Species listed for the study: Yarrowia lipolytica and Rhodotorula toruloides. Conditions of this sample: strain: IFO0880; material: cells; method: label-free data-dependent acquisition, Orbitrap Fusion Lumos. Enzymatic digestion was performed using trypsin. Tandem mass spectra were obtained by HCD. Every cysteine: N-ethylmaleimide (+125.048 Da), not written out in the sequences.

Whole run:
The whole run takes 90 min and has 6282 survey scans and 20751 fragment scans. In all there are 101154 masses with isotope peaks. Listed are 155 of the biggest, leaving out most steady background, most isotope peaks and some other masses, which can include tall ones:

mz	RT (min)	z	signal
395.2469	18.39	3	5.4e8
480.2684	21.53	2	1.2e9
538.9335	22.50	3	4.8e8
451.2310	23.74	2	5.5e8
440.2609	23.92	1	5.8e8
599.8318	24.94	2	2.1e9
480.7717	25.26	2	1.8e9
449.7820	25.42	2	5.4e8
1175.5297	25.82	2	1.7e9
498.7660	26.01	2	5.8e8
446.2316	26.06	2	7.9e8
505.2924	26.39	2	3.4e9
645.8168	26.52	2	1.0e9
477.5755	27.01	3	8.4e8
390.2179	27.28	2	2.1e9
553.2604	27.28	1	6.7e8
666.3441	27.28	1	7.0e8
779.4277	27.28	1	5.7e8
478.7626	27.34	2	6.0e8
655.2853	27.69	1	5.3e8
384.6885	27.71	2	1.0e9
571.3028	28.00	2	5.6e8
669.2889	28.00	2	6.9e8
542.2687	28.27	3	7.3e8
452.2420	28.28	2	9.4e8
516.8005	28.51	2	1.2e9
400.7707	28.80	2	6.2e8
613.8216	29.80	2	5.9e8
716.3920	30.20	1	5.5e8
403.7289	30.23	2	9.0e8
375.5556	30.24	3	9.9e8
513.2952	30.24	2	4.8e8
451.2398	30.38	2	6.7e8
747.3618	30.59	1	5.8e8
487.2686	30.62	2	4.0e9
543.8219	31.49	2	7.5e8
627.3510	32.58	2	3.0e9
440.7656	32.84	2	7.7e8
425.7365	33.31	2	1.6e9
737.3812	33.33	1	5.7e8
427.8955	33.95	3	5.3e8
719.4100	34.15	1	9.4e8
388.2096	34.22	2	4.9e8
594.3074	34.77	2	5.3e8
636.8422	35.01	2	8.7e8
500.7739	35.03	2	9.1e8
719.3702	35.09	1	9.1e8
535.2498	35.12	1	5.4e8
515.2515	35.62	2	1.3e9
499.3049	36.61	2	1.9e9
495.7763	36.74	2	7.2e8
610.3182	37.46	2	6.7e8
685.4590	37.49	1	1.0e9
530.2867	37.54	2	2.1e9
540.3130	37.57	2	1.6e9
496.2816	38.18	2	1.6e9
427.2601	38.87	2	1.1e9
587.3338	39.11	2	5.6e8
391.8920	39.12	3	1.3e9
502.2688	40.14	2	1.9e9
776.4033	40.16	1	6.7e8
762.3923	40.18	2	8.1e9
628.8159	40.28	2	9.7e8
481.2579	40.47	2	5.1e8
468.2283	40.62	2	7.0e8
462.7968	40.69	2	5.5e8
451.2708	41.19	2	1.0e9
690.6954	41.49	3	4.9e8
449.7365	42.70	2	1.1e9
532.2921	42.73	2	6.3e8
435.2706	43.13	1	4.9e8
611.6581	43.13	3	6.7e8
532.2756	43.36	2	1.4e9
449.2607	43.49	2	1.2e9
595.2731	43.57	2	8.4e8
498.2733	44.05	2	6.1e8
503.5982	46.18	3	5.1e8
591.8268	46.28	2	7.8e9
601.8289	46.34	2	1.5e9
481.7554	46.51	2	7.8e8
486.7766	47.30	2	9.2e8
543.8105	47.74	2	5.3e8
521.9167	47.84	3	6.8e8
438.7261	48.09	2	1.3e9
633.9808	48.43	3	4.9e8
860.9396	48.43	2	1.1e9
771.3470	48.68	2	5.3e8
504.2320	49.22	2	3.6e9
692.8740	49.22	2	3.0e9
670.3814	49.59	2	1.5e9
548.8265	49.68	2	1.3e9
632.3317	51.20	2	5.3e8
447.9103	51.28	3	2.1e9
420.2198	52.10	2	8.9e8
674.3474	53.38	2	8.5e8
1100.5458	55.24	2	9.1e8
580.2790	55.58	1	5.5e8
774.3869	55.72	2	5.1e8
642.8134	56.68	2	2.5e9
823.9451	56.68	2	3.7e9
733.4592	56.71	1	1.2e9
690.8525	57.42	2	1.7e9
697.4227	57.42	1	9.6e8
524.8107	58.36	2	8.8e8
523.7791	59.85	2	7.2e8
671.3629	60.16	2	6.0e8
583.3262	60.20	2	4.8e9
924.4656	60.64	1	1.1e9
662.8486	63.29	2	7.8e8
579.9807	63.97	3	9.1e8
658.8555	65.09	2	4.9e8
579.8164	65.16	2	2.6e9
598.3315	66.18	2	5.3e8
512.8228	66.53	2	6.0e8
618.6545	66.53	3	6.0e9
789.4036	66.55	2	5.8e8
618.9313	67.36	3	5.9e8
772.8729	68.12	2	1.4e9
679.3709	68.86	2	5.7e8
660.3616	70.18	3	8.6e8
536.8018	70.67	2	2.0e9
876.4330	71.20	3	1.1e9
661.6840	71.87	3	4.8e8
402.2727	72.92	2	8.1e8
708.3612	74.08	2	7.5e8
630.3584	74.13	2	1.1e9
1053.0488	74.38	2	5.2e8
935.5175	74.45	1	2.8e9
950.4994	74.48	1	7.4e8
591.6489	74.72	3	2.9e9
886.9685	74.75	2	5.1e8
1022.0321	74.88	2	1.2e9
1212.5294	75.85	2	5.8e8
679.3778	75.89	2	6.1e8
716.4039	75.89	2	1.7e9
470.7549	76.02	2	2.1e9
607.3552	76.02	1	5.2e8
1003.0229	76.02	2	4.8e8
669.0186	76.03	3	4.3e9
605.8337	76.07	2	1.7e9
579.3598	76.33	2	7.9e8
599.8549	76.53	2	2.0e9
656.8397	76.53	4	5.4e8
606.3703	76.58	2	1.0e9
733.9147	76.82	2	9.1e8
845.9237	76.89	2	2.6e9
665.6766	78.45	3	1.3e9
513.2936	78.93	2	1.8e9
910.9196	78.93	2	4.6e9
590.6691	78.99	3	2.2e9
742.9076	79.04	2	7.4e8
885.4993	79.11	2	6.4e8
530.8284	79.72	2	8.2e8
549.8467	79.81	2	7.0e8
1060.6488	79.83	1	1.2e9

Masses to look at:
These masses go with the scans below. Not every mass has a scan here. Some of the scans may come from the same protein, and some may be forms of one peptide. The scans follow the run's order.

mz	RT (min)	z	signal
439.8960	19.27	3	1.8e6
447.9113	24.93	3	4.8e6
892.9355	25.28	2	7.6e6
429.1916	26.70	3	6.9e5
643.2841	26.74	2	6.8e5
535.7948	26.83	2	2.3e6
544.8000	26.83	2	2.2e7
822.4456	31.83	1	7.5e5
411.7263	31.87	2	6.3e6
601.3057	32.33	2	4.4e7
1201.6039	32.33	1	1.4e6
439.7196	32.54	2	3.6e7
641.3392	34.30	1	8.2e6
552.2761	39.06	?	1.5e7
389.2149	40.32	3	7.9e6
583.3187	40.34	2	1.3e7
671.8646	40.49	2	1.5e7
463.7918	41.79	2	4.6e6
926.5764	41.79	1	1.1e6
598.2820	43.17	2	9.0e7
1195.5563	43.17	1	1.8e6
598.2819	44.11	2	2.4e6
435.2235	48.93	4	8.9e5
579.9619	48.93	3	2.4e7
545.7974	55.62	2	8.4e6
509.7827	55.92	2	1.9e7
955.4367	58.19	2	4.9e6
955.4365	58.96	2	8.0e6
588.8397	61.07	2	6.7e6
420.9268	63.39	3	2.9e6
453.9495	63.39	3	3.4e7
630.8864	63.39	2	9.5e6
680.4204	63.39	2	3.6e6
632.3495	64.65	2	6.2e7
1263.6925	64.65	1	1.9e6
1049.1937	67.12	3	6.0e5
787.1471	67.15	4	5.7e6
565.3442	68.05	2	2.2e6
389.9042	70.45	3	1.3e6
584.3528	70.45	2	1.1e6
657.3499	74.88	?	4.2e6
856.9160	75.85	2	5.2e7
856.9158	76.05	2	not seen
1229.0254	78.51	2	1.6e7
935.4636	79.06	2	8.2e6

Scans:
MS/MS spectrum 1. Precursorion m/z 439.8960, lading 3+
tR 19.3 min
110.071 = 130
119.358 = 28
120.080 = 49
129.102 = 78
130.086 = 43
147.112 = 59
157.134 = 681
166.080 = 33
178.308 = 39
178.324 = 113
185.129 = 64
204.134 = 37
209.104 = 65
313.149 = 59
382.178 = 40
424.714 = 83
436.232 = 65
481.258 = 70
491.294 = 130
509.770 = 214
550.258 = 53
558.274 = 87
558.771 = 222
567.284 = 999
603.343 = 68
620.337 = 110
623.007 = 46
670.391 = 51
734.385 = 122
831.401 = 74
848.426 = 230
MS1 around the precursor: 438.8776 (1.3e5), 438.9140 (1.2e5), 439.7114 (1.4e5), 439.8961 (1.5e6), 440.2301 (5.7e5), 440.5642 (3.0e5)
Suggested sequence: AIDGLNNESTRK
Probability: 0.99
Marked peaks: {"567.284": "y10^2+", "157.134": "a2", "848.426": "y7", "558.771": "y10-17^2+", "509.770": "y9^2+", "491.294": "y4", "734.385": "y6", "620.337": "y5", "558.274": "y10-18^2+", "424.714": "y7^2+", "129.102": "y1-18", "831.401": "y7-17", "481.258": "y8^2+", "185.129": "b2", "147.112": "y1", "130.086": "y1-17"}

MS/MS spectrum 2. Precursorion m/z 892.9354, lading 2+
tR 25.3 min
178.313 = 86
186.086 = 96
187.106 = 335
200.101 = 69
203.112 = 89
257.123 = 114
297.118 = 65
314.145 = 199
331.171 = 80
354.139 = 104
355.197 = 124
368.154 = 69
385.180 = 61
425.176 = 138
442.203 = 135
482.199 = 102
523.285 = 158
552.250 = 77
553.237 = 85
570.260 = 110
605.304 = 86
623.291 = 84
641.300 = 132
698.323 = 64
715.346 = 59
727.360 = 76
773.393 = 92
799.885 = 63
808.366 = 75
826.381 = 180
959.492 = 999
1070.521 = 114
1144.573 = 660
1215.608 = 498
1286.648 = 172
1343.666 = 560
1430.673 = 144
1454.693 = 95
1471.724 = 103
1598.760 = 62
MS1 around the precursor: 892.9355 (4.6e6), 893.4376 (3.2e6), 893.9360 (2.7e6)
Suggested sequence: GGAQQGAAGQPTTHPAPAPA
Probability: 0.99
Marked peaks: {"959.492": "y10", "1144.573": "y12", "1343.666": "y15", "1215.608": "y13", "187.106": "y2", "314.145": "b4", "826.381": "b10", "1286.648": "y14", "523.285": "y6", "1430.673": "b16", "425.176": "b5-17", "442.203": "b5", "641.300": "b8", "355.197": "y4", "257.123": "internal QQ", "1070.521": "y11-17", "570.260": "b7", "1471.724": "y16", "482.199": "b6-17", "186.086": "b3", "1454.693": "y16-17", "605.304": "internal PTTHPA", "553.237": "b7-17", "623.291": "b8-18", "552.250": "b7-18", "727.360": "y16-18^2+", "808.366": "b10-18", "200.101": "internal AQ", "297.118": "b4-17", "698.323": "b9", "799.885": "b18^2+", "1598.760": "b18", "385.180": "internal GAQQ"}

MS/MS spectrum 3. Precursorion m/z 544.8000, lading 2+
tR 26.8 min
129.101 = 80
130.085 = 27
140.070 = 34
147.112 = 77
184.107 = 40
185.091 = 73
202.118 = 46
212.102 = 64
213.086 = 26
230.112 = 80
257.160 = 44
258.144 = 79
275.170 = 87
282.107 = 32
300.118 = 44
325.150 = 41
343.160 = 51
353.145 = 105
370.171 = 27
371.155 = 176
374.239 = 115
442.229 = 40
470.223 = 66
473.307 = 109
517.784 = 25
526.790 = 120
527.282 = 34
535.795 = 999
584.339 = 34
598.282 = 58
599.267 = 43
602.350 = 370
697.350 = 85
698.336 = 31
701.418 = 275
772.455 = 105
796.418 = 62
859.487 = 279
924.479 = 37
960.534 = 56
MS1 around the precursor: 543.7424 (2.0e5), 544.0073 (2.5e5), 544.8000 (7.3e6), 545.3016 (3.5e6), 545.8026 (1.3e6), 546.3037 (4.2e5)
Suggested sequence: QTSAVEVVQK
Probability: 0.99
Marked peaks: {"535.795": "prec-18^2+", "602.350": "y5", "859.487": "y8", "701.418": "y6", "371.155": "b4-17", "374.239": "y3", "473.307": "y4", "772.455": "y7", "275.170": "y2", "697.350": "b7-18", "129.101": "y1-18", "230.112": "b2", "258.144": "y2-17", "147.112": "y1", "470.223": "b5-17", "212.102": "b2-18", "796.418": "b8-18", "598.282": "b6-18", "960.534": "y9", "202.118": "a2", "300.118": "b3-17", "257.160": "y2-18", "599.267": "b6-17", "924.479": "b9-18", "584.339": "y5-18", "698.336": "b7-17", "130.085": "y1-17", "370.171": "b4-18", "213.086": "b2-17"}

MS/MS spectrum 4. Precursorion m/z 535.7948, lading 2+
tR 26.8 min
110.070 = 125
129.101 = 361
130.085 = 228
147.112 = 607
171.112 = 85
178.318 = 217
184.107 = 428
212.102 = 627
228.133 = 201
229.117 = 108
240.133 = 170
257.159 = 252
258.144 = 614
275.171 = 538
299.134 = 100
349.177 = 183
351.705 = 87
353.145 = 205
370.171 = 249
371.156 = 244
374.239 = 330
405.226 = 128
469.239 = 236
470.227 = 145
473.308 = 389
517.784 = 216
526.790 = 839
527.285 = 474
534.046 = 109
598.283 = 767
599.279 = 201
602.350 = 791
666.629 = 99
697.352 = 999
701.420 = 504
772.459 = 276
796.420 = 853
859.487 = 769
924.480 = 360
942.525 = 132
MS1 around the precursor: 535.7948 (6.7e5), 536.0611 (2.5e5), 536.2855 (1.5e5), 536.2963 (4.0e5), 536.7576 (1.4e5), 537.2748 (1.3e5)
Against scan 3, the neutral mass is about 18.01 Da lighter. Shared peaks include scan 3's y1, y2, y3, y4, y5, y6, y7 and y8. Shifted by that mass: scan 3's b2 to 212.102, y9 to 942.525.
Suggested sequence: QT(-18.01)SAVEVVQK
Probability: 0.90
Marked peaks: {"697.352": "b7", "796.420": "b8", "526.790": "prec-18^2+", "602.350": "y5", "859.487": "y8", "598.283": "b6", "212.102": "b2", "258.144": "y2-17", "147.112": "y1", "275.171": "y2", "701.420": "y6", "527.285": "prec-17^2+", "184.107": "a2", "473.308": "y4", "129.101": "y1-18", "924.480": "b9", "374.239": "y3", "772.459": "y7", "257.159": "y2-18", "370.171": "b4", "469.239": "b5", "130.085": "y1-17", "353.145": "b4-17", "228.133": "internal VQ", "942.525": "y9", "229.117": "internal VE", "299.134": "b3", "171.112": "internal AV"}

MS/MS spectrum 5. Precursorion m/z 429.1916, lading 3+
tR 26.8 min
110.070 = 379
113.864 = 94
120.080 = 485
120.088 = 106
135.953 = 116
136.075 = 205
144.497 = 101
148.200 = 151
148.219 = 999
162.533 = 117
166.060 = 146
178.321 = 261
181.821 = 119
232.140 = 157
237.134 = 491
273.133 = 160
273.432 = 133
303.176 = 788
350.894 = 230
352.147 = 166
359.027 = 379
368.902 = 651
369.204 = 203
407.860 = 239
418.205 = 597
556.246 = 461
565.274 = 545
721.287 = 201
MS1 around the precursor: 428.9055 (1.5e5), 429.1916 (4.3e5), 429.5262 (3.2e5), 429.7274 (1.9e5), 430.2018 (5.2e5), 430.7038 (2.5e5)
Suggested sequence: VHYSSM(+15.99)FDAGR
Probability: 0.99
Marked peaks: {"303.176": "y3", "418.205": "y4", "565.274": "y5", "237.134": "b2", "120.080": "F immonium", "556.246": "b5-18", "110.070": "H immonium", "407.860": "prec-64^3+", "136.075": "Y immonium", "721.287": "b6", "352.147": "b6-18^2+", "232.140": "y2"}

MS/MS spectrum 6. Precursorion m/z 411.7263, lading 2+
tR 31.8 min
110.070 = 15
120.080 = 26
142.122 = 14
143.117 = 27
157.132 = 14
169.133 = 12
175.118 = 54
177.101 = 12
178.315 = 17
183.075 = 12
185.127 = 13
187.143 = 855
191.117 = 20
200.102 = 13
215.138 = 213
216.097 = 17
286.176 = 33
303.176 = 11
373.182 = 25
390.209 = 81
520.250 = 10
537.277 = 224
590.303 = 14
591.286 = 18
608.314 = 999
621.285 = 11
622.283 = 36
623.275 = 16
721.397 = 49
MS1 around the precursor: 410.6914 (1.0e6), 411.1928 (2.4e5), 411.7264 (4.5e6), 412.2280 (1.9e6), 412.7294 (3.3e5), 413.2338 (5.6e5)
Suggested sequence: TLAFSQR
Probability: 0.99
Marked peaks: {"608.314": "y5", "187.143": "a2", "537.277": "y4", "215.138": "b2", "390.209": "y3", "175.118": "y1", "721.397": "y6", "286.176": "b3", "120.080": "F immonium", "373.182": "y3-17", "591.286": "y5-17", "216.097": "internal SQ", "157.132": "internal LA-28", "590.303": "y5-18", "185.127": "internal LA", "303.176": "y2", "520.250": "y4-17"}

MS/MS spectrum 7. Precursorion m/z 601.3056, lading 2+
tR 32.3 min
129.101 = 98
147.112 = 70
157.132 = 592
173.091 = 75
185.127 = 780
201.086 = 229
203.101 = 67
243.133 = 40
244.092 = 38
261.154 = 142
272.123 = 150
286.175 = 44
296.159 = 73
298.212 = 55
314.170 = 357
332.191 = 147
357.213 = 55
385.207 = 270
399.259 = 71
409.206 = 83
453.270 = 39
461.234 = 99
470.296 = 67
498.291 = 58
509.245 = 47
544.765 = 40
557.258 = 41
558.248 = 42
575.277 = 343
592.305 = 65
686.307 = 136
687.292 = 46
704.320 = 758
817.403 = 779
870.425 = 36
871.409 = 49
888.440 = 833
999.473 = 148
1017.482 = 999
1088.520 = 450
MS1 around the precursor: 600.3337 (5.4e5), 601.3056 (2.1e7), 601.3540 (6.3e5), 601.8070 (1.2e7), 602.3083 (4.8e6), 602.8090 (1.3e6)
Suggested sequence: LAEALENEANK
Probability: 0.99
Marked peaks: {"1017.482": "y9", "888.440": "y8", "185.127": "b2", "817.403": "y7", "704.320": "y6", "157.132": "a2", "1088.520": "y10", "314.170": "b3", "575.277": "y5", "385.207": "b4", "201.086": "internal AE", "272.123": "internal AEA", "999.473": "y9-18", "332.191": "y3", "261.154": "y2", "686.307": "y6-18", "461.234": "y4", "129.101": "y1-18", "409.206": "y7^2+", "173.091": "internal AE-28", "296.159": "b3-18", "147.112": "y1", "470.296": "a5", "592.305": "prec-18^2+", "498.291": "b5", "357.213": "a4", "871.409": "y8-17", "509.245": "y9^2+", "687.292": "y6-17", "286.175": "a3", "558.248": "y5-17", "243.133": "internal LE", "544.765": "y10^2+", "244.092": "internal EN", "870.425": "b8"}

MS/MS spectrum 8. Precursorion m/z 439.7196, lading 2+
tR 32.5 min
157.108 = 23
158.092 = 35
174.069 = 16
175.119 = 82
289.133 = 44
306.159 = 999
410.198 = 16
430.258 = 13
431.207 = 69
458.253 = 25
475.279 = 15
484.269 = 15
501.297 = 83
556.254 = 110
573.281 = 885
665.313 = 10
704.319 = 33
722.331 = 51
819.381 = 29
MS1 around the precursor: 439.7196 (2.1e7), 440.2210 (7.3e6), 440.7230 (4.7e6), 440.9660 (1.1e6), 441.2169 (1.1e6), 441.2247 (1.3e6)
Suggested sequence: RGMLDMR
Probability: 0.99
Marked peaks: {"306.159": "y2", "573.281": "b5", "556.254": "b5-17", "175.119": "y1", "431.207": "prec-17^2+", "722.331": "y6", "289.133": "y2-17", "158.092": "y1-17", "704.319": "b6", "458.253": "b4", "157.108": "y1-18", "430.258": "a4", "665.313": "y5"}

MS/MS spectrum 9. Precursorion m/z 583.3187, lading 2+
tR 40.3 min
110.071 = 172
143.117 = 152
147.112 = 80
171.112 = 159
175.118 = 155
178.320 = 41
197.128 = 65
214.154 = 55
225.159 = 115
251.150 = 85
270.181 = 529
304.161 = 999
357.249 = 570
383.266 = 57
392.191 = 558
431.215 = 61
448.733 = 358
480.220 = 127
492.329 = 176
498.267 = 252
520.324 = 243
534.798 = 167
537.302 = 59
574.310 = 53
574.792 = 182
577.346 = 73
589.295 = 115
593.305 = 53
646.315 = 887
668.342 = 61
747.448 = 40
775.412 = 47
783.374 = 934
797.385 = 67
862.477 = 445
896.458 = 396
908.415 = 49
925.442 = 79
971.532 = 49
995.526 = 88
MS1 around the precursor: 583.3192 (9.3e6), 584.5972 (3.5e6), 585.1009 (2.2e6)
Suggested sequence: GLVLHGGLDER
Probability: 0.99
Marked peaks: {"304.161": "y2", "783.374": "y7", "646.315": "y6", "392.191": "y7^2+", "270.181": "b3", "862.477": "b9", "896.458": "y8", "448.733": "y8^2+", "498.267": "y9^2+", "520.324": "b5", "492.329": "a5", "110.071": "H immonium", "171.112": "b2", "175.118": "y1", "143.117": "a2", "589.295": "y5", "995.526": "y9", "251.150": "internal LH", "577.346": "b6", "383.266": "b4", "574.310": "prec-18^2+", "747.448": "b8"}

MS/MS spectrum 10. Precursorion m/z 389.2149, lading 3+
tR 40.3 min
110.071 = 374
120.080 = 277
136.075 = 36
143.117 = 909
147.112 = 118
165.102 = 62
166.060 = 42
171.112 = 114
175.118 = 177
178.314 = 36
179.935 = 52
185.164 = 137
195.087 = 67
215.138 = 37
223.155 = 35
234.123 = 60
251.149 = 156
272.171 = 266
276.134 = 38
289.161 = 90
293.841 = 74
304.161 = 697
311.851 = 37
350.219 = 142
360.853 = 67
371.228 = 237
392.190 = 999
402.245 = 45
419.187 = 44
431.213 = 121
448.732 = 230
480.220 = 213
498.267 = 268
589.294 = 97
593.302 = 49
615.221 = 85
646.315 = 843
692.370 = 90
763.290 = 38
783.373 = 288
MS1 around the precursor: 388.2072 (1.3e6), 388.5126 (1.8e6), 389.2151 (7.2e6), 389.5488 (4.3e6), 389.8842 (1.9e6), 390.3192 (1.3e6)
The same neutral mass as scan 9, at another charge and at about the same time. Shared peaks include that scan's y1, y2, y5, y6, y7, y7^2+, y8^2+ and y9^2+.
Suggested sequence: GLVLHGGLDER
Probability: 0.99
Marked peaks: {"392.190": "y7^2+", "143.117": "a2", "646.315": "y6", "304.161": "y2", "110.071": "H immonium", "783.373": "y7", "498.267": "y9^2+", "448.732": "y8^2+", "175.118": "y1", "251.149": "internal LH", "350.219": "internal VLH", "171.112": "b2", "589.294": "y5", "195.087": "internal HG", "419.187": "y3", "223.155": "internal LH-28"}

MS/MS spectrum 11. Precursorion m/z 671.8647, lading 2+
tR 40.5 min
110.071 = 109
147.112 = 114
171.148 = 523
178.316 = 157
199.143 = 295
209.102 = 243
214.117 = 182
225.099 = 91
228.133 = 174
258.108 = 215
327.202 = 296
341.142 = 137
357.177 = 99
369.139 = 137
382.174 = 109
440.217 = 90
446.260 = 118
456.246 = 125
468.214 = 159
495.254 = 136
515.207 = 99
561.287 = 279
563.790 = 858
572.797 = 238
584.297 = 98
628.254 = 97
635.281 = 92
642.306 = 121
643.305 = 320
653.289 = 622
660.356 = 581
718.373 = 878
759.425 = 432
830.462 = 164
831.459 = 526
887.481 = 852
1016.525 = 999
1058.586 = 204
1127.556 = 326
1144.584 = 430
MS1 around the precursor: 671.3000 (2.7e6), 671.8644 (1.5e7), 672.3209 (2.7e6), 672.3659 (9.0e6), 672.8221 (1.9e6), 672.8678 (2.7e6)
Suggested sequence: VVQEGAVVDEAVK
Probability: 0.99
Marked peaks: {"1016.525": "y10", "563.790": "y11-18^2+", "887.481": "y9", "660.356": "y6", "171.148": "a2", "759.425": "y7", "1144.584": "y11", "1127.556": "y11-17", "327.202": "b3", "199.143": "b2", "561.287": "y5", "572.797": "y11^2+", "258.108": "internal QE", "228.133": "internal VQ", "830.462": "y8", "495.254": "b5-18", "456.246": "b4", "446.260": "y4", "147.112": "y1", "357.177": "internal VQE", "584.297": "b6"}

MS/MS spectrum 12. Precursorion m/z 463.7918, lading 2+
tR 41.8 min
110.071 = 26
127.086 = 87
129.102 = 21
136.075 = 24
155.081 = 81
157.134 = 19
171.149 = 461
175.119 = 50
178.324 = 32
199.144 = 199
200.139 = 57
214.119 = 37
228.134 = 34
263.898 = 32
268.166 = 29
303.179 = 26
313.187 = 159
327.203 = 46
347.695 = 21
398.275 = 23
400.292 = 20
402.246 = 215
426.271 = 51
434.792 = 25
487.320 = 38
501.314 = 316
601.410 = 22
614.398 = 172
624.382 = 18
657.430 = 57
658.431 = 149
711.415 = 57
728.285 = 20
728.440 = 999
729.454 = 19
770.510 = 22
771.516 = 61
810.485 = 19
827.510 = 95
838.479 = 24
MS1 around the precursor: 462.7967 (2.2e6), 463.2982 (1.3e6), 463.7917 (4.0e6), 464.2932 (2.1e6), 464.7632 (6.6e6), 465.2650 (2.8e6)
Suggested sequence: VVNLVVQR
Probability: 0.99
Marked peaks: {"728.440": "y6", "171.149": "a2", "501.314": "y4", "402.246": "y3", "199.144": "b2", "614.398": "y5", "313.187": "b3", "827.510": "y7", "200.139": "internal NL-28", "711.415": "y6-17", "426.271": "b4", "175.119": "y1", "327.203": "internal VNL", "214.119": "internal VN", "228.134": "internal NL", "303.179": "y2", "398.275": "a4", "810.485": "y7-17"}

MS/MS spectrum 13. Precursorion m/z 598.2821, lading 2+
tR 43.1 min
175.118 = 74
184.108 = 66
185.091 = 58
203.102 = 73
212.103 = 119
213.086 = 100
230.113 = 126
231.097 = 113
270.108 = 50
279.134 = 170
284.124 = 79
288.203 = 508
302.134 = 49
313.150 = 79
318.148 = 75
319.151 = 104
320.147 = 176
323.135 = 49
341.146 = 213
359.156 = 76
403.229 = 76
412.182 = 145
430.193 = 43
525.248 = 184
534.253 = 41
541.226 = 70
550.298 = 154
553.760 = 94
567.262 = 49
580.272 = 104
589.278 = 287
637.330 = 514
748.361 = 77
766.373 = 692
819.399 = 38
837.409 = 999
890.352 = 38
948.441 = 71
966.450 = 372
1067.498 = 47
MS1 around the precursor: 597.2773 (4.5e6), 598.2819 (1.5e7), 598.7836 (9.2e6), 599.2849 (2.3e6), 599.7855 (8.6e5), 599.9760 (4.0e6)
Suggested sequence: AGTEAESFDLR
Probability: 0.99
Marked peaks: {"837.409": "y7", "766.373": "y6", "637.330": "y5", "288.203": "y2", "966.450": "y8", "589.278": "prec-18^2+", "341.146": "b4-18", "525.248": "y9-18^2+", "550.298": "y4", "412.182": "b5-18", "230.113": "b3", "212.103": "b3-18", "231.097": "internal TE", "213.086": "internal TE-18", "553.760": "y10-18^2+", "284.124": "internal TEA-18", "748.361": "y6-18", "403.229": "y3", "359.156": "b4", "175.118": "y1", "203.102": "internal TE-28", "948.441": "y8-18", "541.226": "b6-18", "302.134": "internal TEA", "1067.498": "y9", "430.193": "b5", "534.253": "y9^2+", "890.352": "b9-18", "819.399": "y7-18"}

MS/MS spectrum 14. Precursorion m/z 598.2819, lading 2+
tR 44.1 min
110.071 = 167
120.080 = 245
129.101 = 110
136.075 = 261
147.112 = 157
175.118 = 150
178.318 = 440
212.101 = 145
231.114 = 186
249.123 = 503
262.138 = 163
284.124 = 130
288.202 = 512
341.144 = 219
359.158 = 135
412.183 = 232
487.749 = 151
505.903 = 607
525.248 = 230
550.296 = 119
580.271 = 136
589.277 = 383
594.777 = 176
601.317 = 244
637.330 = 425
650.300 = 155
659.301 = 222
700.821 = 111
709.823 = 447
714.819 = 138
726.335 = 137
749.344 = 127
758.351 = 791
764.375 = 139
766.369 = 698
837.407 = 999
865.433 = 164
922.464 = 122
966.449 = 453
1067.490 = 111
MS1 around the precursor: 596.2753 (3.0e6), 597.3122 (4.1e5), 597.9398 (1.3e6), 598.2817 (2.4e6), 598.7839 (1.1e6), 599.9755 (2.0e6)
The same precursor as scan 13. The peaks in common include that scan's y1, y2, y4, y5, y6, y7, y8 and y9.
Suggested sequence: AGTEAESFDLR
Probability: 0.99
Marked peaks: {"837.407": "y7", "766.369": "y6", "288.202": "y2", "966.449": "y8", "637.330": "y5", "589.277": "prec-18^2+", "120.080": "F immonium", "412.183": "b5-18", "525.248": "y9-18^2+", "341.144": "b4-18", "175.118": "y1", "212.101": "b3-18", "359.158": "b4", "749.344": "y6-17", "550.296": "y4", "1067.490": "y9"}

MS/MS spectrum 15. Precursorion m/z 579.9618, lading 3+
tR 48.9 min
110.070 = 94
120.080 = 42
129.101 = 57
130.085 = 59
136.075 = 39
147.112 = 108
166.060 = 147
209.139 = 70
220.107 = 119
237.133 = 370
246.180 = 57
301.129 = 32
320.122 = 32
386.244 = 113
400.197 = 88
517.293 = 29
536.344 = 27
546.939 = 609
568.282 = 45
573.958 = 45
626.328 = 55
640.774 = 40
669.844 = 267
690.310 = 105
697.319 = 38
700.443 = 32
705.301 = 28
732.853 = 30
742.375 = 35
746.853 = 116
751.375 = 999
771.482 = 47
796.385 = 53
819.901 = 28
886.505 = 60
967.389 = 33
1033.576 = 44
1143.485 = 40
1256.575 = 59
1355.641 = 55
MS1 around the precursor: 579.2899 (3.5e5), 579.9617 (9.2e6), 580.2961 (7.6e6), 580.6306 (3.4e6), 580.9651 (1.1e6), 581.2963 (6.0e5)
Suggested sequence: VHYSSMFDAGRQIVK
Probability: 0.99
Marked peaks: {"751.375": "y13^2+", "546.939": "y14^3+", "237.133": "b2", "669.844": "y12^2+", "746.853": "b13^2+", "386.244": "y7^2+", "147.112": "y1", "690.310": "b12^2+", "110.070": "H immonium", "400.197": "b3", "209.139": "a2", "886.505": "y8", "130.085": "y1-17", "129.101": "y1-18", "246.180": "y2", "626.328": "y11^2+", "796.385": "b14^2+", "771.482": "y7", "573.958": "prec-18^3+", "1033.576": "y9", "120.080": "F immonium", "136.075": "Y immonium", "742.375": "y13-18^2+", "967.389": "b8", "301.129": "internal HY", "700.443": "y6", "517.293": "y9^2+", "705.301": "b6", "819.901": "y14^2+"}

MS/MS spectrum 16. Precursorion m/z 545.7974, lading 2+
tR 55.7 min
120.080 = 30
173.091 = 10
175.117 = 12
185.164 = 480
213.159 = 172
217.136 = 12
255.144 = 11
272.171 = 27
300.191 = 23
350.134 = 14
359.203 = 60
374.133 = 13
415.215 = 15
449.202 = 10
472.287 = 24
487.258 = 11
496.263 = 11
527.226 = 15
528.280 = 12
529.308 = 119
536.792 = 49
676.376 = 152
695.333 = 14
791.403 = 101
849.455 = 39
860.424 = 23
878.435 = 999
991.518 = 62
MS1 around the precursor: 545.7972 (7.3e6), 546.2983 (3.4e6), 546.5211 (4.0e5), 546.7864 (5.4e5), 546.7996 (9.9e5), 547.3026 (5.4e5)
Suggested sequence: VISDFGLSPR
Probability: 0.99
Marked peaks: {"878.435": "y8", "185.164": "a2", "213.159": "b2", "676.376": "y6", "529.308": "y5", "791.403": "y7", "991.518": "y9", "359.203": "y3", "536.792": "prec-18^2+", "120.080": "F immonium", "272.171": "y2", "472.287": "y4", "860.424": "y8-18", "300.191": "b3", "415.215": "b4", "350.134": "internal SDF", "175.117": "y1", "487.258": "y9-18^2+", "255.144": "y2-17", "496.263": "y9^2+"}

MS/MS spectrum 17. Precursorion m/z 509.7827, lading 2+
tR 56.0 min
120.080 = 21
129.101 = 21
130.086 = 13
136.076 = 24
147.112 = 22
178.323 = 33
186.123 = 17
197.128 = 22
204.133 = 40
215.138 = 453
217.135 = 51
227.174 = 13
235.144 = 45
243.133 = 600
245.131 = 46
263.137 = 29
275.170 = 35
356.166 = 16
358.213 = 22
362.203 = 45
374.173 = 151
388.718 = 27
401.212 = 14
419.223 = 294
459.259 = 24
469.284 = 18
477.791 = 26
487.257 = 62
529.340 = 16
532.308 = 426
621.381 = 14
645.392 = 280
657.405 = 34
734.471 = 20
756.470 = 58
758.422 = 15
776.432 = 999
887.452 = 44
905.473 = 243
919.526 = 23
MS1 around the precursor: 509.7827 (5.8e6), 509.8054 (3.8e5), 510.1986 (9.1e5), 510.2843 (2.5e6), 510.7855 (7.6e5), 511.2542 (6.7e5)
Suggested sequence: LEMLLGSAGK
Probability: 0.99
Marked peaks: {"776.432": "y8", "243.133": "b2", "215.138": "a2", "532.308": "y6", "419.223": "y5", "645.392": "y7", "905.473": "y9", "374.173": "b3", "487.257": "b4", "217.135": "internal ML-28", "245.131": "internal ML", "362.203": "y4", "204.133": "y2", "275.170": "y3", "388.718": "y8^2+", "459.259": "a4", "358.213": "internal MLL", "147.112": "y1", "129.101": "y1-18", "186.123": "y2-18", "356.166": "b3-18", "758.422": "y8-18", "401.212": "y5-18", "227.174": "internal LL", "130.086": "y1-17"}

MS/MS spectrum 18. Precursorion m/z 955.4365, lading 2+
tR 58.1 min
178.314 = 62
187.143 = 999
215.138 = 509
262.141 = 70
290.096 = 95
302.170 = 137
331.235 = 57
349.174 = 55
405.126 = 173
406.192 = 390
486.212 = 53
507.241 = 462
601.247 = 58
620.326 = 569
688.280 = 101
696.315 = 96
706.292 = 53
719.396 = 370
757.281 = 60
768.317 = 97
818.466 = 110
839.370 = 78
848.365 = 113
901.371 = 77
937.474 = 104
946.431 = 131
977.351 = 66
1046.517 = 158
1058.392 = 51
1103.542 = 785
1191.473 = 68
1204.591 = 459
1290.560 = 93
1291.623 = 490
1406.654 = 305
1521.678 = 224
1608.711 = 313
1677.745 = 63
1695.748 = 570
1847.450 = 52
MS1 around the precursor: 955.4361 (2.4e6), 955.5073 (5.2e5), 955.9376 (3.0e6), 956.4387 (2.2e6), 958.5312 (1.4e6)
Suggested sequence: TLSSDDSTGCVVLTGSDK
Probability: 0.99
Marked peaks: {"187.143": "a2", "1103.542": "y10", "1695.748": "y16", "620.326": "y6", "215.138": "b2", "1291.623": "y12", "507.241": "y5", "1204.591": "y11", "406.192": "y4", "719.396": "y7", "1608.711": "y15", "1406.654": "y13", "1521.678": "y14", "405.126": "internal SSDD", "1046.517": "y9", "302.170": "b3", "946.431": "prec-18^2+", "848.365": "y16^2+", "818.466": "y8", "688.280": "b7-18", "1290.560": "b12", "839.370": "y16-18^2+", "262.141": "y2", "1191.473": "b11", "1677.745": "y16-18", "601.247": "b6-18", "349.174": "y3", "706.292": "b7"}

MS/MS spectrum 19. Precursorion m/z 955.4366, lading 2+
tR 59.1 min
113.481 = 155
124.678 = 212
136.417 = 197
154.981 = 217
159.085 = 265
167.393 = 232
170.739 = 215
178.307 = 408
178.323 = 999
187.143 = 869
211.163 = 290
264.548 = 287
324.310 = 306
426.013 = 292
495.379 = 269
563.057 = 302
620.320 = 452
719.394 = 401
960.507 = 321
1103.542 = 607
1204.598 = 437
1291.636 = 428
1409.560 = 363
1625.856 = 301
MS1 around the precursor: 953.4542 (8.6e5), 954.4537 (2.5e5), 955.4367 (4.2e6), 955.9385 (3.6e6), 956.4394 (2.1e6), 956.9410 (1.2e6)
Same precursor as scan 18. Shared peaks include scan 18's y6, y7, y10, y11 and y12.
Suggested sequence: TLSSDDSTGCVVLTGSDK
Probability: 0.90
Marked peaks: {"187.143": "a2", "1103.542": "y10", "620.320": "y6", "1204.598": "y11", "1291.636": "y12", "719.394": "y7"}

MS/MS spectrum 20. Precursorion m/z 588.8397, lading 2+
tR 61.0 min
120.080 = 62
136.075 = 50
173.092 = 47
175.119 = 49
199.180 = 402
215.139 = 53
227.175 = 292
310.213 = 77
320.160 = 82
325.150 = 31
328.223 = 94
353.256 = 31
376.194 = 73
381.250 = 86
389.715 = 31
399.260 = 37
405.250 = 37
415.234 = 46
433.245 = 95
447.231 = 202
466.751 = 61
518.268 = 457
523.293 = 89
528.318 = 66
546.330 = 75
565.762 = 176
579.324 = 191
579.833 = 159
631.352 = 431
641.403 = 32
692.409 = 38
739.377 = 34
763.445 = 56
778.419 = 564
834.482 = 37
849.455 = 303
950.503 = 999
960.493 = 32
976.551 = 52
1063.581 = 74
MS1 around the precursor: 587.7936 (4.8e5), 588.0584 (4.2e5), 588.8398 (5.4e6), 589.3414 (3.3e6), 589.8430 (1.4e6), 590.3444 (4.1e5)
Suggested sequence: ILTAFIAASNR
Probability: 0.99
Marked peaks: {"950.503": "y9", "778.419": "y7", "518.268": "y5", "631.352": "y6", "199.180": "a2", "849.455": "y8", "227.175": "b2", "447.231": "y4", "579.833": "prec-18^2+", "433.245": "internal LTAF", "328.223": "b3", "523.293": "y10-18^2+", "381.250": "b4-18", "320.160": "internal TAF", "310.213": "b3-18", "546.330": "b5", "1063.581": "y10", "376.194": "y3", "528.318": "b5-18", "120.080": "F immonium", "466.751": "y9-18^2+", "215.139": "internal LT", "175.119": "y1", "173.092": "internal TA", "399.260": "b4", "641.403": "b6-18", "389.715": "y7^2+"}

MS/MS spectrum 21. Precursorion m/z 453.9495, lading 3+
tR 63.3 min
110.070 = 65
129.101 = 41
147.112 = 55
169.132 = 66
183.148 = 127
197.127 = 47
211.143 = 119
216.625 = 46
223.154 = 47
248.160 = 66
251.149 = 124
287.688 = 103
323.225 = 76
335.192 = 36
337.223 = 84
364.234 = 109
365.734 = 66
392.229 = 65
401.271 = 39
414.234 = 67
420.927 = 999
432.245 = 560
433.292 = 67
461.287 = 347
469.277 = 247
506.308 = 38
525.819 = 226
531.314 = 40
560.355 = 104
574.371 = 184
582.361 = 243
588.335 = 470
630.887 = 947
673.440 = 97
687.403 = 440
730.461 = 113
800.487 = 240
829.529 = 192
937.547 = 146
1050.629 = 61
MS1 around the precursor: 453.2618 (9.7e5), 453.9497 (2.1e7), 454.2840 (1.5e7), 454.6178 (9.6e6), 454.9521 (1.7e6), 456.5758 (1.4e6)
Suggested sequence: VPILHIVGVPSTK
Probability: 0.99
Marked peaks: {"420.927": "y12^3+", "630.887": "y12^2+", "432.245": "y4", "588.335": "y6", "687.403": "y7", "461.287": "internal PILH", "469.277": "y9^2+", "582.361": "y11^2+", "800.487": "y8", "525.819": "y10^2+", "829.529": "b8", "574.371": "internal PILHI", "937.547": "y9", "183.148": "internal PI-28", "251.149": "internal LH", "211.143": "internal PI", "364.234": "internal ILH", "560.355": "b5", "673.440": "b6", "337.223": "b6^2+", "414.234": "y4-18", "248.160": "y2", "169.132": "a2", "110.070": "H immonium", "1050.629": "y10", "147.112": "y1", "197.127": "b2", "223.154": "internal LH-28", "216.625": "y4^2+", "129.101": "y1-18", "531.314": "y5", "335.192": "y3"}

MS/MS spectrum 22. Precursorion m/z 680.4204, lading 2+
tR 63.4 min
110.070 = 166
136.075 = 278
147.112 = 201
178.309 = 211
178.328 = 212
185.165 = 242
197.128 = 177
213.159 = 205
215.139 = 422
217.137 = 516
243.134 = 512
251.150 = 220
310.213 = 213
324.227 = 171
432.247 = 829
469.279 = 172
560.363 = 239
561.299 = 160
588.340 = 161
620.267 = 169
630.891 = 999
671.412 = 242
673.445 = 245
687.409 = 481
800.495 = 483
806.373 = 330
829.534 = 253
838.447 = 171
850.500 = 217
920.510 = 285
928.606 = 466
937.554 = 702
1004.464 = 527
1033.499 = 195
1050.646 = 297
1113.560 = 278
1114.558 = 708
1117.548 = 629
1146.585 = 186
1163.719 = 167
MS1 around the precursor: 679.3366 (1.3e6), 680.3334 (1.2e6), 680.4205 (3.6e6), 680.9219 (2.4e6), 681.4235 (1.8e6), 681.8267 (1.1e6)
The same neutral mass as scan 21, at another charge and at about the same time. The peaks in common include that scan's y4, y6, y7, y8, y9, y9^2+, y10 and y12^2+.
Suggested sequence: VPILHIVGVPSTK
Probability: 0.99
Marked peaks: {"630.891": "y12^2+", "432.247": "y4", "937.554": "y9", "800.495": "y8", "687.409": "y7", "928.606": "b9", "1050.646": "y10", "920.510": "y9-17", "829.534": "b8", "673.445": "b6", "671.412": "prec-18^2+", "185.165": "internal IV-28", "560.363": "b5", "251.150": "internal LH", "310.213": "b3", "213.159": "internal IV", "147.112": "y1", "197.128": "b2", "469.279": "y9^2+", "1163.719": "y11", "110.070": "H immonium", "588.340": "y6"}

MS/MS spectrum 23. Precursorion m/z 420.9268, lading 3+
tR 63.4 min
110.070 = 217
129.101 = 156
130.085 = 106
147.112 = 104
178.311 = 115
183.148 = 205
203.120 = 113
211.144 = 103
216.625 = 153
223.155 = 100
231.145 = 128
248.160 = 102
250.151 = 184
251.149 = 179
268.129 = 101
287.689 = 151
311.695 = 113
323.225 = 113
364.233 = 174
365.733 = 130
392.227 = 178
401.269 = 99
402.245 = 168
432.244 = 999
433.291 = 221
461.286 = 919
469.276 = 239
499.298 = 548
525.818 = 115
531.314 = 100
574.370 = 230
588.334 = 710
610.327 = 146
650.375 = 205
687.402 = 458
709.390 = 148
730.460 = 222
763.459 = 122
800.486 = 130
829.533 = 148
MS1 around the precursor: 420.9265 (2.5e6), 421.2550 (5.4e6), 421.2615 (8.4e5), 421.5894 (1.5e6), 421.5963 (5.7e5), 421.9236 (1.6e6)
Against scan 22, this peptide measures about 99.07 Da lighter. The two peak together, so the shorter may have broken off the longer in the ion source. Shared peaks include that scan's y1, y4, y6, y7, y8 and y9^2+. Moved by the same mass: that scan's b3 to 211.144 (b2 here), b5 to 461.286 (b4 here), b6 to 574.370 (b5 here), b8 to 730.460 (b7 here), b9 to 829.533 (b8 here).
Suggested sequence: PILHIVGVPSTK
Probability: 0.99
Marked peaks: {"432.244": "y4", "461.286": "b4", "588.334": "y6", "687.402": "y7", "469.276": "y9^2+", "574.370": "b5", "730.460": "b7", "433.291": "a4", "110.070": "H immonium", "183.148": "a2", "251.149": "internal LH", "364.233": "internal ILH", "129.101": "y1-18", "216.625": "y4^2+", "287.689": "b5^2+", "829.533": "b8", "365.733": "b7^2+", "800.486": "y8", "231.145": "b4^2+", "525.818": "y10^2+", "130.085": "y1-17", "147.112": "y1", "211.144": "b2", "248.160": "y2", "223.155": "internal LH-28", "531.314": "y5"}

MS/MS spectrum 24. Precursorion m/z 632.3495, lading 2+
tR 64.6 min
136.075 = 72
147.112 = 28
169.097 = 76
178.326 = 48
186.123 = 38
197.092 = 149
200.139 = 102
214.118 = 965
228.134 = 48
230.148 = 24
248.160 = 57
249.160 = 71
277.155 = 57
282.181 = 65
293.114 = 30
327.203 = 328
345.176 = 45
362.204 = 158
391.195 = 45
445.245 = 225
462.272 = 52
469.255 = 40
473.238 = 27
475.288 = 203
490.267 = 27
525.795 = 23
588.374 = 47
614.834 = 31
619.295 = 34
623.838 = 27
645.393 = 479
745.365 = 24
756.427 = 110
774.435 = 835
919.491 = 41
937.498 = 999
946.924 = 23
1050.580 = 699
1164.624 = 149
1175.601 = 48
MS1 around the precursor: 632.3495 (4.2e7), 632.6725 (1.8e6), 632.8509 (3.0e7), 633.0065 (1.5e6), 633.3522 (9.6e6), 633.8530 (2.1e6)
Suggested sequence: VNLYEGILNTK
Probability: 0.99
Marked peaks: {"937.498": "y8", "214.118": "b2", "774.435": "y7", "1050.580": "y9", "645.393": "y6", "327.203": "b3", "475.288": "y4", "362.204": "y3", "197.092": "b2-17", "1164.624": "y10", "756.427": "y7-18", "200.139": "internal NL-28", "136.075": "Y immonium", "249.160": "internal LY-28", "248.160": "y2", "277.155": "internal LY", "462.272": "a4", "228.134": "internal NL", "588.374": "y5", "391.195": "internal NLY", "345.176": "y3-17", "919.491": "y8-18", "469.255": "y8^2+", "186.123": "a2", "293.114": "internal YE", "147.112": "y1", "473.238": "b4-17", "623.838": "prec-17^2+", "490.267": "b4", "230.148": "y2-18", "525.795": "y9^2+"}

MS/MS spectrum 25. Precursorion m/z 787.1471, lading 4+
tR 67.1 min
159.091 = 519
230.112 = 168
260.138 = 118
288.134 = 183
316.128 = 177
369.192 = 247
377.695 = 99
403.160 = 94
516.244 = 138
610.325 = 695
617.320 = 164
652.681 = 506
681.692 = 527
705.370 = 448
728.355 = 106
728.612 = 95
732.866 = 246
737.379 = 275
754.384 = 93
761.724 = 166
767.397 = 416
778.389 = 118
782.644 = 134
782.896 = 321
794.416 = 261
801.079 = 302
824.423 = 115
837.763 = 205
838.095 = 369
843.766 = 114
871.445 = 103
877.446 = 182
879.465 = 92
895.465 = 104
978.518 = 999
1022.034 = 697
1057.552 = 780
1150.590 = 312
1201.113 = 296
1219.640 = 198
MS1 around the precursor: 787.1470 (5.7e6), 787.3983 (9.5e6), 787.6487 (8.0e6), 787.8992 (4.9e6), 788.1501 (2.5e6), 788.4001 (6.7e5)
Suggested sequence: LSWETQTWASPTGIPRDPPLSAHGVDQAK
Probability: 0.90
Marked peaks: {"978.518": "y19^2+", "1057.552": "y21^2+", "1022.034": "y20^2+", "610.325": "y12^2+", "681.692": "y20^3+", "159.091": "W immonium", "652.681": "y19^3+", "705.370": "y21^3+", "767.397": "y22^3+", "782.896": "prec-17^4+", "1150.590": "y22^2+", "801.079": "y23^3+", "1201.113": "y23^2+", "737.379": "y14-17^2+", "794.416": "y15^2+", "369.192": "b3-18", "1219.640": "y12", "288.134": "internal TW", "877.446": "y25^3+", "316.128": "internal WE", "230.112": "internal TQ", "617.320": "y6", "516.244": "b4", "782.644": "prec-18^4+", "260.138": "internal TW-28", "377.695": "y7^2+", "403.160": "internal SWE", "754.384": "y7", "879.465": "y17^2+"}

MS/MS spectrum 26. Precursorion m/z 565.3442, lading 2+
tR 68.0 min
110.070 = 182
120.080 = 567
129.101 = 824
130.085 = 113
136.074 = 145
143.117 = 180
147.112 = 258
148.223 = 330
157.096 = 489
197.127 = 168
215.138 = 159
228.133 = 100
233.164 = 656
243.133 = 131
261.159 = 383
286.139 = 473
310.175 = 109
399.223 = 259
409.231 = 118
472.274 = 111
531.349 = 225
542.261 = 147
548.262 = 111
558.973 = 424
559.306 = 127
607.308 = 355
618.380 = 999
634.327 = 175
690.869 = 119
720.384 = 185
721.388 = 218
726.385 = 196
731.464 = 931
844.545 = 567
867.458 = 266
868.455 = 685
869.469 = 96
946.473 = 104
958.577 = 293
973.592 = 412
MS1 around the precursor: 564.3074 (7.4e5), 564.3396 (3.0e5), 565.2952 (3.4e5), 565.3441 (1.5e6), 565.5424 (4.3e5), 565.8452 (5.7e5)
Suggested sequence: GVELLSSVVVK
Probability: 0.99
Marked peaks: {"618.380": "y6", "731.464": "y7", "129.101": "a2", "844.545": "y8", "157.096": "b2", "286.139": "b3", "973.592": "y9", "399.223": "b4", "147.112": "y1", "531.349": "y5", "215.138": "internal EL-28", "243.133": "internal EL", "130.085": "y1-17"}

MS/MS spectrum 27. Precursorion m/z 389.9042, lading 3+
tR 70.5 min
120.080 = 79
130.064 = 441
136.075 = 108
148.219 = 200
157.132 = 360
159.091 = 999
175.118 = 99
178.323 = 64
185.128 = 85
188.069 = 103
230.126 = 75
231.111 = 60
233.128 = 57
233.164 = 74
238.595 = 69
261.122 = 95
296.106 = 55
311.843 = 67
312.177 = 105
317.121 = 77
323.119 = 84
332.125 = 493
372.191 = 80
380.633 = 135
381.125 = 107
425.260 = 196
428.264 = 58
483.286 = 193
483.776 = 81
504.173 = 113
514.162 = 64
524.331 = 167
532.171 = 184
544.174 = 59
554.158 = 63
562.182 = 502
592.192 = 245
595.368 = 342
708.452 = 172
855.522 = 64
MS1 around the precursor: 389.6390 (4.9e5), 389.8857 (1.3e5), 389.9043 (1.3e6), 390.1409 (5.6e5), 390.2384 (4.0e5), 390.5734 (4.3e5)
Suggested sequence: ALQFLAVLHR
Probability: 0.99
Marked peaks: {"157.132": "a2", "595.368": "y5", "425.260": "y3", "708.452": "y6", "524.331": "y4", "312.177": "y2", "175.118": "y1", "185.128": "b2", "483.776": "y8-17^2+", "120.080": "F immonium", "855.522": "y7", "428.264": "y7^2+"}

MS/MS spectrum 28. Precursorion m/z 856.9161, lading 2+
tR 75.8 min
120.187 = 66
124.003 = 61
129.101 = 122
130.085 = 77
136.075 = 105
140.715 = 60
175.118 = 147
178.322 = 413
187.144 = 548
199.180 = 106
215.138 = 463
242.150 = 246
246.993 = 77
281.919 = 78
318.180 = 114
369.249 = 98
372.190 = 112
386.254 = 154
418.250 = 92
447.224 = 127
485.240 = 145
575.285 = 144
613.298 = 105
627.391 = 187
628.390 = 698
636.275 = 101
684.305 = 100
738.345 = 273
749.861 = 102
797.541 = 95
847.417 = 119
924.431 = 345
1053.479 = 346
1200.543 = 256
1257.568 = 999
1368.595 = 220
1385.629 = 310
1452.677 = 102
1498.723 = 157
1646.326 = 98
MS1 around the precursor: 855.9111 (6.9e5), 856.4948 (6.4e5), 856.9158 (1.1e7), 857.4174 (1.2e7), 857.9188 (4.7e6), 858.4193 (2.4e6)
Suggested sequence: TLLQGFEWYQEGGGK
Probability: 0.99
Marked peaks: {"1257.568": "y11", "187.144": "a2", "215.138": "b2", "1053.479": "y9", "924.431": "y8", "1385.629": "y12", "738.345": "y7", "1200.543": "y10", "242.150": "internal LQ", "1368.595": "y12-17", "1498.723": "y13", "575.285": "y6", "447.224": "y5", "318.180": "y4", "136.075": "Y immonium", "749.861": "y13^2+", "684.305": "y12-18^2+", "130.085": "y1-17"}

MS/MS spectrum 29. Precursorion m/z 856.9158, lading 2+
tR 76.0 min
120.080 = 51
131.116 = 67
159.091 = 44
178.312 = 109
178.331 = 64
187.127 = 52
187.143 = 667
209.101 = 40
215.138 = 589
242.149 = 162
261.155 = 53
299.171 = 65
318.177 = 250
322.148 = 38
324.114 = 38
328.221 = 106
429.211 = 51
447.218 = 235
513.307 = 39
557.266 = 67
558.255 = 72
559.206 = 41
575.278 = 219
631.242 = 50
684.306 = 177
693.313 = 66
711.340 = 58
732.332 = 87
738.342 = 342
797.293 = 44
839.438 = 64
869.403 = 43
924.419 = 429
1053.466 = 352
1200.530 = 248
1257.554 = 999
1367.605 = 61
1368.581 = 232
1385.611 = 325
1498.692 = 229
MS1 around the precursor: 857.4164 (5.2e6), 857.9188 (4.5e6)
The same precursor as scan 28 and at about the same time. The peaks in common include scan 28's y6, y7, y8, y9, y10, y11, y12 and y13.
Suggested sequence: TLLQGFEWYQEGGGK
Probability: 0.99
Marked peaks: {"1257.554": "y11", "187.143": "a2", "215.138": "b2", "924.419": "y8", "1053.466": "y9", "738.342": "y7", "1385.611": "y12", "318.177": "y4", "1200.530": "y10", "447.218": "y5", "1368.581": "y12-17", "1498.692": "y13", "575.278": "y6", "684.306": "y12-18^2+", "242.149": "internal LQ", "328.221": "b3", "558.255": "y6-17", "557.266": "y6-18", "693.313": "y12^2+", "299.171": "internal LQG", "1367.605": "y12-18", "261.155": "y3", "120.080": "F immonium", "429.211": "y5-18", "159.091": "W immonium", "513.307": "b5"}

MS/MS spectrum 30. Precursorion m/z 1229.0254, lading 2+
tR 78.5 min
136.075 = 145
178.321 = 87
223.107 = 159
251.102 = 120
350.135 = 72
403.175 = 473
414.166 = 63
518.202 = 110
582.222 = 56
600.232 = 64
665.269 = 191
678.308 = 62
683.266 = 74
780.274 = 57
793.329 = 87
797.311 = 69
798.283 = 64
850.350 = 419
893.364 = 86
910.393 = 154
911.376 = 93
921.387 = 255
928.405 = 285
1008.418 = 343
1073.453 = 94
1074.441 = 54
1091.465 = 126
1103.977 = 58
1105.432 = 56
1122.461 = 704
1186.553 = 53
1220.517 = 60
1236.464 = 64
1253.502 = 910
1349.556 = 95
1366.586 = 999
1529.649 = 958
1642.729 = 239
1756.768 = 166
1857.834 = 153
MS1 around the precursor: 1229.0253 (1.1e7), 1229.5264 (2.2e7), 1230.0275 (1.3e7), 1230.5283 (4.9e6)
Suggested sequence: SYYGETNLYLMNSAGQFDCR
Probability: 0.99
Marked peaks: {"1366.586": "y11", "1529.649": "y12", "1253.502": "y10", "1122.461": "y9", "403.175": "y2", "850.350": "y6", "1008.418": "y8", "928.405": "b8", "921.387": "y7", "1642.729": "y13", "665.269": "y4", "1756.768": "y14", "223.107": "a2", "910.393": "b8-18", "1857.834": "y15", "136.075": "Y immonium", "1091.465": "b9", "251.102": "b2", "518.202": "y3", "1349.556": "y11-17", "1073.453": "b9-18", "911.376": "b8-17", "793.329": "y5", "683.266": "b6-18", "350.135": "internal YGE", "797.311": "b7-18", "1236.464": "y10-17", "600.232": "b5", "414.166": "b3", "1220.517": "prec-17^2+", "1103.977": "y18^2+", "1105.432": "y9-17", "582.222": "b5-18", "1074.441": "b9-17"}

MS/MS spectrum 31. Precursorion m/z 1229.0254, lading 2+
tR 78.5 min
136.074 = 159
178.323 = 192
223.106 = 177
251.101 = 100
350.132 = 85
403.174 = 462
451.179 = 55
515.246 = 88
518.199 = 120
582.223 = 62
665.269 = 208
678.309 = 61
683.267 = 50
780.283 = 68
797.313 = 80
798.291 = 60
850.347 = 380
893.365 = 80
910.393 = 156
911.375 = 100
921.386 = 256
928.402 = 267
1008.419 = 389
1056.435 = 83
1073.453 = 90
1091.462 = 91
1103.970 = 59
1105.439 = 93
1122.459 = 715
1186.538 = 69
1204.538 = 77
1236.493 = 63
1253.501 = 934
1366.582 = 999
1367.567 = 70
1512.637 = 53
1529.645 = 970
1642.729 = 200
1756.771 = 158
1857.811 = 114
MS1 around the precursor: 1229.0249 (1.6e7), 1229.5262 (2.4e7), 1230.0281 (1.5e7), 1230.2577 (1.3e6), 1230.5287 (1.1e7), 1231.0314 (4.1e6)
The same precursor as scan 30 and at about the same time. Shared peaks include scan 30's y9, y10, y11, y12, y13, y14, y15 and y18^2+.
Suggested sequence: SYYGETNLYLMNSAGQFDCR
Probability: 0.99
Marked peaks: {"1366.582": "y11", "1529.645": "y12", "1253.501": "y10", "1122.459": "y9", "403.174": "y2", "1008.419": "y8", "850.347": "y6", "928.402": "b8", "921.386": "y7", "665.269": "y4", "1642.729": "y13", "223.106": "a2", "136.074": "Y immonium", "1756.771": "y14", "910.393": "b8-18", "518.199": "y3", "1857.811": "y15", "251.101": "b2", "911.375": "b8-17", "1105.439": "y9-17", "1091.462": "b9", "1073.453": "b9-18", "350.132": "internal YGE", "797.313": "b7-18", "1204.538": "b10", "1186.538": "b10-18", "582.223": "b5-18", "798.291": "b7-17", "1103.970": "y18^2+", "451.179": "internal YGET", "683.267": "b6-18"}

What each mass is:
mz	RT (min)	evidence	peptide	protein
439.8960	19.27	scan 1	AIDGLNNESTRK	ATP synthase mitochondrial F1 complex assembly factor 2 (A0A2T0A6U4)
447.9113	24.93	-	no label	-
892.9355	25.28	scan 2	GGAQQGAAGQPTTHPAPAPA	FGENESH: predicted gene_6.413 protein (A0A0K3CGG2)
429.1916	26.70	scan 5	VHYSSM(+15.99)FDAGR	ADP/ATP translocase (A0A511KP11)
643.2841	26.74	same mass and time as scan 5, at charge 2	VHYSSM(+15.99)FDAGR	ADP/ATP translocase (A0A511KP11)
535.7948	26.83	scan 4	QT(-18.01)SAVEVVQK	FGENESH: predicted gene_6.413 protein (A0A0K3CGG2)
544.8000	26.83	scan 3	QTSAVEVVQK	FGENESH: predicted gene_6.413 protein (A0A0K3CGG2)
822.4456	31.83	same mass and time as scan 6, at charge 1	TLAFSQR	RHTO0S14e05160g1_1 (A0A061BKN3)
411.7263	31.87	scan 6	TLAFSQR	RHTO0S14e05160g1_1 (A0A061BKN3)
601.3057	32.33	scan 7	LAEALENEANK	FGENESH: predicted gene_6.413 protein (A0A0K3CGG2)
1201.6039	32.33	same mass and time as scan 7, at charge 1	LAEALENEANK	FGENESH: predicted gene_6.413 protein (A0A0K3CGG2)
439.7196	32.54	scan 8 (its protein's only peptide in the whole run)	RGMLDMR	Cytochrome c oxidase assembly protein PET191-domain containing protein (A0A0K3CK33) (rests on one peptide)
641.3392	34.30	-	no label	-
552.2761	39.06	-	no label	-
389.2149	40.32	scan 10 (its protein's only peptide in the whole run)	GLVLHGGLDER	BY PROTMAP: gi|342321151|gb|EGU13086.1| Kelch repeat protein [Rhodotorula glutinis ATCC 204091] (A0A0K3CMN8) (rests on one peptide)
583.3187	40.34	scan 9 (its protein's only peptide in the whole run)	GLVLHGGLDER	BY PROTMAP: gi|342321151|gb|EGU13086.1| Kelch repeat protein [Rhodotorula glutinis ATCC 204091] (A0A0K3CMN8) (rests on one peptide)
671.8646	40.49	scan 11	VVQEGAVVDEAVK	Probable enoyl-CoA hydratase, mitochondrial (A0A0K3CEY6)
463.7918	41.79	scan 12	VVNLVVQR	MMS19 nucleotide excision repair protein (A0A2T0AJE4)
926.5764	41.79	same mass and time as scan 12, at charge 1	VVNLVVQR	MMS19 nucleotide excision repair protein (A0A2T0AJE4)
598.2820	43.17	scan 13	AGTEAESFDLR	Putative alpha-amylase (A0A2T0AEZ2)
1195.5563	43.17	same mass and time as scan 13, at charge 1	AGTEAESFDLR	Putative alpha-amylase (A0A2T0AEZ2)
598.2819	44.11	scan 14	AGTEAESFDLR	Putative alpha-amylase (A0A2T0AEZ2)
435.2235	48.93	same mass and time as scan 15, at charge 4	VHYSSMFDAGRQIVK	ADP/ATP translocase (A0A511KP11)
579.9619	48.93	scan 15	VHYSSMFDAGRQIVK	ADP/ATP translocase (A0A511KP11)
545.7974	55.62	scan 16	VISDFGLSPR	Eukaryotic translation initiation factor 2A (A0A0K3CAE2)
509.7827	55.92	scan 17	LEMLLGSAGK	MMS19 nucleotide excision repair protein (A0A2T0AJE4)
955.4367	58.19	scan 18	TLSSDDSTGCVVLTGSDK	Probable enoyl-CoA hydratase, mitochondrial (A0A0K3CEY6)
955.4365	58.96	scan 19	TLSSDDSTGCVVLTGSDK	Probable enoyl-CoA hydratase, mitochondrial (A0A0K3CEY6)
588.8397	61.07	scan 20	ILTAFIAASNR	MMS19 nucleotide excision repair protein (A0A2T0AJE4)
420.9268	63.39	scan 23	PILHIVGVPSTK	Thiamine diphosphate-binding fold (A0A2T0A4U6)
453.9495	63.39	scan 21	VPILHIVGVPSTK	Thiamine diphosphate-binding fold (A0A2T0A4U6)
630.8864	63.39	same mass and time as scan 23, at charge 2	PILHIVGVPSTK	Thiamine diphosphate-binding fold (A0A2T0A4U6)
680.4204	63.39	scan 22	VPILHIVGVPSTK	Thiamine diphosphate-binding fold (A0A2T0A4U6)
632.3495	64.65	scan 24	VNLYEGILNTK	ATP synthase mitochondrial F1 complex assembly factor 2 (A0A2T0A6U4)
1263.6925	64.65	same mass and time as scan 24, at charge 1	VNLYEGILNTK	ATP synthase mitochondrial F1 complex assembly factor 2 (A0A2T0A6U4)
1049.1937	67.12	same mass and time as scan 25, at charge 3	LSWETQTWASPTGIPRDPPLSAHGVDQAK	RHTO0S14e05160g1_1 (A0A061BKN3)
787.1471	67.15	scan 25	LSWETQTWASPTGIPRDPPLSAHGVDQAK	RHTO0S14e05160g1_1 (A0A061BKN3)
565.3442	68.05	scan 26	GVELLSSVVVK	MMS19 nucleotide excision repair protein (A0A2T0AJE4)
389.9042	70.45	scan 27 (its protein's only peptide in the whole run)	ALQFLAVLHR	Malate synthase (A0A061AK45) (rests on one peptide)
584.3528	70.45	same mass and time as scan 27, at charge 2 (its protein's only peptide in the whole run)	ALQFLAVLHR	Malate synthase (A0A061AK45) (rests on one peptide)
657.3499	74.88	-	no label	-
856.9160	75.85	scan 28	TLLQGFEWYQEGGGK	Putative alpha-amylase (A0A2T0AEZ2)
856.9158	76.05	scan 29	TLLQGFEWYQEGGGK	Putative alpha-amylase (A0A2T0AEZ2)
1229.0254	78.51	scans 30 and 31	SYYGETNLYLMNSAGQFDCR	Eukaryotic translation initiation factor 2A (A0A0K3CAE2)
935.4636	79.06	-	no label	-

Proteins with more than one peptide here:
- Scans 1 and 24: 2 peptides of ATP synthase mitochondrial F1 complex assembly factor 2 (AAT19DRAFT_15287, A0A2T0A6U4). These scans cover residues 116-127 and 175-185 of its 282 residues.
- Scans 2, 3, 4 and 7: 3 peptides of FGENESH: predicted gene_6.413 protein (FGENESH: predicted gene_6.413, A0A0K3CGG2). These scans cover residues 355-365, 676-685 and 1141-1160 of its 1161 residues.
- Scans 5 and 15: 2 peptides of ADP/ATP translocase (Rt10032_c19g6129, A0A511KP11). These scans cover residues 253-267 of its 312 residues.
- Scans 6 and 25: 2 peptides of RHTO0S14e05160g1_1 (RHTO0S_14e05160g, A0A061BKN3). These scans cover residues 15-43 and 166-172 of its 334 residues.
- Scans 11, 18 and 19: 2 peptides of Probable enoyl-CoA hydratase, mitochondrial (FGENESH: predicted gene_6.291, A0A0K3CEY6). These scans cover residues 76-93 and 213-225 of its 291 residues.
- Scans 12, 17, 20 and 26: 4 peptides of MMS19 nucleotide excision repair protein (AAT19DRAFT_9182, A0A2T0AJE4). These scans cover residues 62-72, 387-397, 692-699 and 721-730 of its 1082 residues.
- Scans 13, 14, 28 and 29: 2 peptides of Putative alpha-amylase (AAT19DRAFT_11993, A0A2T0AEZ2). These scans cover residues 39-53 and 331-341 of its 528 residues.
- Scans 16, 30 and 31: 2 peptides of Eukaryotic translation initiation factor 2A (FGENESH: predicted gene_2.535, A0A0K3CAE2). These scans cover residues 245-264 and 305-314 of its 622 residues.
- Scans 21, 22 and 23: 2 peptides of Thiamine diphosphate-binding fold (AAT19DRAFT_15791, A0A2T0A4U6). These scans cover residues 195-207 of its 684 residues.